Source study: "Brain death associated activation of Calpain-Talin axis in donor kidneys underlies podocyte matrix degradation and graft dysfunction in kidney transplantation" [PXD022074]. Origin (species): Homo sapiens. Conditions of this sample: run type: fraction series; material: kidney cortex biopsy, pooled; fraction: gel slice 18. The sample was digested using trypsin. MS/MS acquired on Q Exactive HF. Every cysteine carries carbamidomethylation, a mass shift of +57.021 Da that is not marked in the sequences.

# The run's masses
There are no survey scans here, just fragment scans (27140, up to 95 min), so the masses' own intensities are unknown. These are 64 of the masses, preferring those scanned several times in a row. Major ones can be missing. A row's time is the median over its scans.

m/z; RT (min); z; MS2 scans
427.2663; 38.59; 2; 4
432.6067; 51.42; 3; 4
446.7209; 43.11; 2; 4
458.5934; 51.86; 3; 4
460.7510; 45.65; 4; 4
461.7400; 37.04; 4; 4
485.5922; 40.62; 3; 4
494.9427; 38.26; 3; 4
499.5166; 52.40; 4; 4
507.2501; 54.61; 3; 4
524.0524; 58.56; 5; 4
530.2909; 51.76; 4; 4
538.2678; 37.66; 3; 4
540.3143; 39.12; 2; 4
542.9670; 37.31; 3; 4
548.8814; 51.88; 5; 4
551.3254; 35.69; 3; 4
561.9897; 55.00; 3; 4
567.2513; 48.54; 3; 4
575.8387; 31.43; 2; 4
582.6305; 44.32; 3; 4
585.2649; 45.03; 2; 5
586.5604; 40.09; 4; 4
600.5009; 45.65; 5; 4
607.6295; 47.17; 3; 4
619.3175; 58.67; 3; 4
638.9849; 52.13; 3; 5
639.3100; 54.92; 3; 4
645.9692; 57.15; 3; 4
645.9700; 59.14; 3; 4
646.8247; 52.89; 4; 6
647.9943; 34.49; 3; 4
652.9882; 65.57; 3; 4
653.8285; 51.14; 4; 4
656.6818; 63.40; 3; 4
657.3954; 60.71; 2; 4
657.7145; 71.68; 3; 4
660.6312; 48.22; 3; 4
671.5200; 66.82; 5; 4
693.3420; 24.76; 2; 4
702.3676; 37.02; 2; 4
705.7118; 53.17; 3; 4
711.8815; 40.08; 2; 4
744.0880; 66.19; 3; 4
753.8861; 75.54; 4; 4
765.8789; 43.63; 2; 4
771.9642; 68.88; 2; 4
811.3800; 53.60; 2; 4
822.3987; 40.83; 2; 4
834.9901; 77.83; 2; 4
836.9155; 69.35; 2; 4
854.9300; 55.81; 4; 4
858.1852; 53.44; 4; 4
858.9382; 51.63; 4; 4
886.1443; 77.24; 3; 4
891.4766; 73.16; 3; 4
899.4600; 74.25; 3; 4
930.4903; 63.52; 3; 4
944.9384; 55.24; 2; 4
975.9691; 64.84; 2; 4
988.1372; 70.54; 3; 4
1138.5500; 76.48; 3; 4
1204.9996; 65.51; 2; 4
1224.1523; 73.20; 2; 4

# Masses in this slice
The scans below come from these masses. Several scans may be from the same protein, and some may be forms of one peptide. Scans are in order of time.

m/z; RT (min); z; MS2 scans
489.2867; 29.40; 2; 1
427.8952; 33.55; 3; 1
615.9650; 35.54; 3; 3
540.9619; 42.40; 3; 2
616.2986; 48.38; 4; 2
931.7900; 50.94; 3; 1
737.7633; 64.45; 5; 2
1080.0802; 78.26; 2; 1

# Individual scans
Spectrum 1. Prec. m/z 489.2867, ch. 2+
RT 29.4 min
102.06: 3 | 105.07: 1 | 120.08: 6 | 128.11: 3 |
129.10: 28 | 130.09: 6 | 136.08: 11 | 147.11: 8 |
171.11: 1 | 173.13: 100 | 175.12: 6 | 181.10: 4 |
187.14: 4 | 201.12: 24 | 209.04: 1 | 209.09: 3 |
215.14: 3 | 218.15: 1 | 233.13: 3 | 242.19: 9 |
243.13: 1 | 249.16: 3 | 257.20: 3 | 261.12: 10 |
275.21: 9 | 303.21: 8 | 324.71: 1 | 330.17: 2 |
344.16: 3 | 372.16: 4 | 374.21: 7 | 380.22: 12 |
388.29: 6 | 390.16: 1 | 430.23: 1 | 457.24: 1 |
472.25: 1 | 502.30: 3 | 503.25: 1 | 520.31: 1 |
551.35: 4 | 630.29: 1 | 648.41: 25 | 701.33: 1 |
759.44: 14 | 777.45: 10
Fragment matches: imm(E) = 102.06; y1-H2O+ = 129.10; y1-NH3+ = 130.09; imm(Y) = 136.08; y1+ = 147.11; a2+ = 173.13; b2+ = 201.12; internal IE-CO = 215.14; internal PY-CO = 233.13; internal LK = 242.19; internal IE = 243.13; y2-H2O+ = 257.20; internal PY = 261.12; y2+ = 275.21; y5++ = 324.71; b3+ = 330.17; internal EPY-H2O = 372.16; internal PYL = 374.21; y6-H2O++ = 380.22; y3+ = 388.29; internal EPY = 390.16; internal PYLK = 502.30; internal IEPY = 503.25; y4+ = 551.35; y5+ = 648.41; y6-H2O+ = 759.44; y6+ = 777.45
Likeliest peptide: SIEPYLKK
Certainty: very high
Next best: n/a
From: Succinate dehydrogenase [ubiquinone] iron-sulfur subunit, mitochondrial (SDHB, P21912)

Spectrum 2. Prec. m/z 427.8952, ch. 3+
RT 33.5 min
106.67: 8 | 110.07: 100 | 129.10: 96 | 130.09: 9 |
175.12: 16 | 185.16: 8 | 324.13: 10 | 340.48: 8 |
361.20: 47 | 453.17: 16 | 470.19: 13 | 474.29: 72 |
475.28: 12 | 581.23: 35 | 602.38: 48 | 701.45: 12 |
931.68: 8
Fragment matches: imm(H) = 110.07; y1+ = 175.12; b3+ = 324.13; y2+ = 361.20; b4+ = 453.17; y3+ = 474.29; b5+ = 581.23; y4+ = 602.38; y5+ = 701.45
Likeliest peptide: HGEEQVKIWR
Certainty: very high
Next best: n/a
From: Phosphoglycerate mutase 2 (PGAM2, P15259)

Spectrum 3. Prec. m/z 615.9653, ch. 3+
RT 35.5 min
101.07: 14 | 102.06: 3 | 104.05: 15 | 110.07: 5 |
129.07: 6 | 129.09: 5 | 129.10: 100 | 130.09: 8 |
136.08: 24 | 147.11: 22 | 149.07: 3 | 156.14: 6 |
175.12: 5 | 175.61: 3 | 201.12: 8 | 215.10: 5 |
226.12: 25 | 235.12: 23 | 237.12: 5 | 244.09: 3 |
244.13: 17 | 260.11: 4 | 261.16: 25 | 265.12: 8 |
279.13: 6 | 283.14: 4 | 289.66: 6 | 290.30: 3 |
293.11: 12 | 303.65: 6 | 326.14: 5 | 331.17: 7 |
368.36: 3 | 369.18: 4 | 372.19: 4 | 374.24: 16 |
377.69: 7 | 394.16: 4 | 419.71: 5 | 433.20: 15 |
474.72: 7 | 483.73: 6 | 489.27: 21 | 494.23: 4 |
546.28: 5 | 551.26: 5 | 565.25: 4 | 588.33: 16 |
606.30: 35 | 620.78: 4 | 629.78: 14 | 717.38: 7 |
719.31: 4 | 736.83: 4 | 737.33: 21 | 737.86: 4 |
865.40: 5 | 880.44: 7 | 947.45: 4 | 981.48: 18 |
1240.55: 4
Fragment matches: a2+ = 101.07; imm(E) = 102.06; imm(M) = 104.05; imm(H) = 110.07; b2+ = 129.07; y1-H2O+ = 129.10; y1-NH3+ = 130.09; imm(Y) = 136.08; y1+ = 147.11; internal VD = 215.10; b5-H2O++ = 226.12; internal PH = 235.12; internal TY-CO = 237.12; b3+ = 244.09; y2-NH3+ = 244.13; internal MQ = 260.11; y2+ = 261.16; internal TY = 265.12; internal YE = 293.11; b6++ = 303.65; b7++ = 369.18; b4+ = 372.19; y3+ = 374.24; internal TYE = 394.16; b8++ = 433.20; b9-H2O++ = 474.72; b9++ = 483.73; y4+ = 489.27; y9-H2O++ = 546.28; b10++ = 565.25; y5+ = 588.33; b6+ = 606.30; b11-H2O++ = 620.78; b11++ = 629.78; y6+ = 717.38; b13++ = 736.83; b7+ = 737.33; y12++ = 737.86; b8+ = 865.40; y7+ = 880.44; y8+ = 981.48; b11-H2O+ = 1240.55
Likeliest peptide: AGDKPHMQTYEVDLNK
Certainty: very high
Next best: n/a
From: Succinate dehydrogenase [ubiquinone] iron-sulfur subunit, mitochondrial (SDHB, P21912)

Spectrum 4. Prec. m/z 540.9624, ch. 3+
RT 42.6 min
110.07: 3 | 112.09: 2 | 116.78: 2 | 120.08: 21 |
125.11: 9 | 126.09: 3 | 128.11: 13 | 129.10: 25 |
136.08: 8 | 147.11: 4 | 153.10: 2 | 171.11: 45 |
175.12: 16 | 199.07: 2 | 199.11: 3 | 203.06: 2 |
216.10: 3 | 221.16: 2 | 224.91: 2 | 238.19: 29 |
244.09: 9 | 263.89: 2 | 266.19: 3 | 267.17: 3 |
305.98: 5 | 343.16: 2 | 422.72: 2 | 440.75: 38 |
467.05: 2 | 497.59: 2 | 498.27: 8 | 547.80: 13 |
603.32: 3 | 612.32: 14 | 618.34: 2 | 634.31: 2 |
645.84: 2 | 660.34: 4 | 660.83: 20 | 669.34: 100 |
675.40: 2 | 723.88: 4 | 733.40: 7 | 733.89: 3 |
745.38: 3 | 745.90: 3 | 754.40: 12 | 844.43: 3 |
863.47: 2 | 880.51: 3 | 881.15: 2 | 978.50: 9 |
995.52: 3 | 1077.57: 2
Fragment matches: imm(R-NH3) = 112.09; imm(F) = 120.08; a1+ = 128.11; y1+ = 175.12; internal NE-CO = 216.10; internal NE = 244.09; b2-H2O+ = 266.19; b2-NH3+ = 267.17; internal NEV = 343.16; y7++ = 440.75; y8++ = 498.27; y9++ = 547.80; y10-H2O++ = 603.32; y10++ = 612.32; b11++ = 645.84; y11-H2O++ = 660.34; y11-NH3++ = 660.83; y11++ = 669.34; y5-NH3+ = 675.40; b12++ = 723.88; y12++ = 733.40; y7-NH3+ = 863.47; y7+ = 880.51; y8-NH3+ = 978.50; y8+ = 995.52; y9-NH3+ = 1077.57
Likeliest peptide: (+42.01)-IKNEVDSTLTFRR
Certainty: moderate
Next best: IK(+42.01)NEVDSTLTFRR [very low]
The doubt is over which residue is modified.
From: Succinate dehydrogenase [ubiquinone] iron-sulfur subunit, mitochondrial (SDHB, P21912)

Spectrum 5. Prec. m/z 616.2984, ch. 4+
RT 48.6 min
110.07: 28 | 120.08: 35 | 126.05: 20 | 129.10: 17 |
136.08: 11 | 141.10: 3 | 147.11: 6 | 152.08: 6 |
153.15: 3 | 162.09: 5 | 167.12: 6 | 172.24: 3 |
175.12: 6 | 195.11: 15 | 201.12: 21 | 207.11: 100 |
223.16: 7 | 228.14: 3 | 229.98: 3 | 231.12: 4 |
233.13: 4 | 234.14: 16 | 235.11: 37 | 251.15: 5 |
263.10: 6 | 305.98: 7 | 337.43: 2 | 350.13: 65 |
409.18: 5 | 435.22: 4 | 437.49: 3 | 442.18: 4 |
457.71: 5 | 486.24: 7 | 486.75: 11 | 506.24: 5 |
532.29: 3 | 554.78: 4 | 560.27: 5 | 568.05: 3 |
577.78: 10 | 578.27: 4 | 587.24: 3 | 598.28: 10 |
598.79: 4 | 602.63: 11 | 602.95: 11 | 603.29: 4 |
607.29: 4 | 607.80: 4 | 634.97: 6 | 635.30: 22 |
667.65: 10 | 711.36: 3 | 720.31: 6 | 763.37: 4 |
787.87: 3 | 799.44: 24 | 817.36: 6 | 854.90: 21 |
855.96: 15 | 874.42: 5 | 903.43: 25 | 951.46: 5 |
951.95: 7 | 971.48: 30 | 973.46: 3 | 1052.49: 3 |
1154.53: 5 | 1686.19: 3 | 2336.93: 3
Fragment matches: imm(H) = 110.07; imm(F) = 120.08; y1-H2O+ = 129.10; imm(Y) = 136.08; y1+ = 147.11; internal PP-CO = 167.12; internal PP = 195.11; internal SI = 201.12; a2+ = 207.11; y2+ = 234.14; b2+ = 235.11; internal FD = 263.10; b3+ = 350.13; y8++ = 486.24; y9++ = 554.78; b5+ = 560.27; y15+++ = 602.63; y16+++ = 634.97; y6+ = 711.36; y14++ = 854.90; y7+ = 874.42; y15++ = 903.43; y16++ = 951.95; y8+ = 971.48
Likeliest peptide: SFDIPPPPMDEKHPYYNSISK
Certainty: very high
Next best: n/a
From: Phosphoglycerate mutase 2 (PGAM2, P15259)

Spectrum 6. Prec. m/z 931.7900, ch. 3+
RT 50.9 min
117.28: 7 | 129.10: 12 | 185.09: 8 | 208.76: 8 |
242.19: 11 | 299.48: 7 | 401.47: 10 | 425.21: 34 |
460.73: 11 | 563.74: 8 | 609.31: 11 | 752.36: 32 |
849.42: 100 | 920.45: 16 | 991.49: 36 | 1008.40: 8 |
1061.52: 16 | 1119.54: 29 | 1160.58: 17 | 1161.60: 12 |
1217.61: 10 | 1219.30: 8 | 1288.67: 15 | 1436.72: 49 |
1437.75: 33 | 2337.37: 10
Fragment matches: y7++ = 425.21; y8++ = 460.73; b11++ = 609.31; y6+ = 752.36; y7+ = 849.42; y8+ = 920.45; y9+ = 991.49; b9+ = 1061.52; y11+ = 1119.54; b10+ = 1160.58; b11+ = 1217.61; b12+ = 1288.67
Likeliest peptide: (+42.01)-SVPQIHVEEVGAEEGAGAAAPPDDHLR
Certainty: high
Next best: n/a
From: Protein FAM167A (FAM167A, Q96KS9)

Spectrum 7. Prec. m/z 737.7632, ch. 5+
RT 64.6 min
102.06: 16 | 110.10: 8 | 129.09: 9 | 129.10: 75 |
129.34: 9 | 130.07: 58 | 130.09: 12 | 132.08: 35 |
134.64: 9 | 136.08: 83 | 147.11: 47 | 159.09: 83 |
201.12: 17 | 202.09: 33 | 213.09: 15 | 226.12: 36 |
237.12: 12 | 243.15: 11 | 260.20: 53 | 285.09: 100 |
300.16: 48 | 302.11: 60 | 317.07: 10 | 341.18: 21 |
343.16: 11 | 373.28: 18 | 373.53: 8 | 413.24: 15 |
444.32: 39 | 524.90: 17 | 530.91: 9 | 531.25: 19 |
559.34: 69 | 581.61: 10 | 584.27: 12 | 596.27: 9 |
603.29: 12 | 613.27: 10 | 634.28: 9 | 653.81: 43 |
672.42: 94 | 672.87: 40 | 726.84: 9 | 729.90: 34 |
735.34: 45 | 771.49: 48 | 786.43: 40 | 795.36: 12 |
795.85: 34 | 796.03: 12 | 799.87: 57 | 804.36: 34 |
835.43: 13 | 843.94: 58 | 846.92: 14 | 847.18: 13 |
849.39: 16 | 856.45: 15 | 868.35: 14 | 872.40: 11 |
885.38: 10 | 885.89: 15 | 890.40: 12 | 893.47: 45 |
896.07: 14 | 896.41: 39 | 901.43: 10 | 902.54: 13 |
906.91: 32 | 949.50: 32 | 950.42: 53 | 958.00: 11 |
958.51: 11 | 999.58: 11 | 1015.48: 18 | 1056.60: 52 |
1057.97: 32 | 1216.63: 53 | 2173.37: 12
Fragment matches: imm(E) = 102.06; y1-H2O+ = 129.10; y1-NH3+ = 130.09; imm(Y) = 136.08; y1+ = 147.11; imm(W) = 159.09; internal DP = 213.09; internal NK = 243.15; y2+ = 260.20; internal LDA = 300.16; b2+ = 302.11; internal PDK = 341.18; internal DLN = 343.16; y3+ = 373.28; internal LDAL = 413.24; y4+ = 444.32; y5+ = 559.34; internal PDKAGD = 584.27; y6+ = 672.42; y12++ = 672.87; y13++ = 729.90; y7+ = 771.49; y14++ = 786.43; b14-H2O++ = 795.36; b14-NH3++ = 795.85; b14++ = 804.36; y15-NH3++ = 835.43; y15++ = 843.94; b8-NH3+ = 868.35; b8+ = 885.38; b15++ = 885.89; y16++ = 893.47; b23+++ = 896.07; b23+++ isotope = 896.41; y8+ = 902.54; y17-NH3++ = 949.50; b16++ = 950.42; y17++ = 958.00; y9+ = 999.58; y10+ = 1056.60; y11+ = 1216.63
Likeliest peptide: WDPDKAGDKPHMQTYEVDLNKCGPMVLDALIK
Certainty: very high
Next best: n/a
From: Succinate dehydrogenase [ubiquinone] iron-sulfur subunit, mitochondrial (SDHB, P21912)

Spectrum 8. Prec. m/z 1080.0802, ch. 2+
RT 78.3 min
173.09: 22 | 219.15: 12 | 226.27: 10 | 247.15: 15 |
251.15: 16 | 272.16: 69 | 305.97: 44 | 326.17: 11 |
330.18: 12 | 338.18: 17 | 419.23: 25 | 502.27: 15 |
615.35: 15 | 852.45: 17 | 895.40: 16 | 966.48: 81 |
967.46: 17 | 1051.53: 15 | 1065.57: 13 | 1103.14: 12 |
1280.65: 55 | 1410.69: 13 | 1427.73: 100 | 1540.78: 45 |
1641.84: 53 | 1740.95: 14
Fragment matches: b2+ = 173.09; internal VF-CO = 219.15; internal VF = 247.15; b3+ = 272.16; y2+ = 338.18; b4+ = 419.23; y7+ = 852.45; y9+ = 1065.57; y11+ = 1280.65; y12-NH3+ = 1410.69; y12+ = 1427.73; y13+ = 1540.78; y14+ = 1641.84; y15+ = 1740.95
Likeliest peptide: TAVFVTIFNTVNTSLNVYR
Certainty: very high
Next best: n/a
From: Complex I assembly factor TIMMDC1, mitochondrial (TIMMDC1, Q9NPL8)

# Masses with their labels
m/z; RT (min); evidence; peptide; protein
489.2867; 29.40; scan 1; SIEPYLKK; SDHB
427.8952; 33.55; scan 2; HGEEQVKIWR; PGAM2
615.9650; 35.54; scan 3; AGDKPHMQTYEVDLNK; SDHB
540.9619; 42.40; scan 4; (+42.01)-IKNEVDSTLTFRR (site uncertain); SDHB
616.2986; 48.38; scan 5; SFDIPPPPMDEKHPYYNSISK; PGAM2
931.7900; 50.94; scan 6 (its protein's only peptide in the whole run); (+42.01)-SVPQIHVEEVGAEEGAGAAAPPDDHLR; FAM167A (rests on one peptide)
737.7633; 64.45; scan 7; WDPDKAGDKPHMQTYEVDLNKCGPMVLDALIK; SDHB
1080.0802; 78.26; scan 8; TAVFVTIFNTVNTSLNVYR; TIMMDC1

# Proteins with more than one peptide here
- Scans 1, 3, 4 and 7: 4 peptides of Succinate dehydrogenase [ubiquinone] iron-sulfur subunit, mitochondrial (SDHB, P21912). These scans cover residues 47-91 and 152-159 of its 280 residues.
- Scans 2 and 5: 2 peptides of Phosphoglycerate mutase 2 (PGAM2, P15259). These scans cover residues 107-116 and 118-138 of its 253 residues.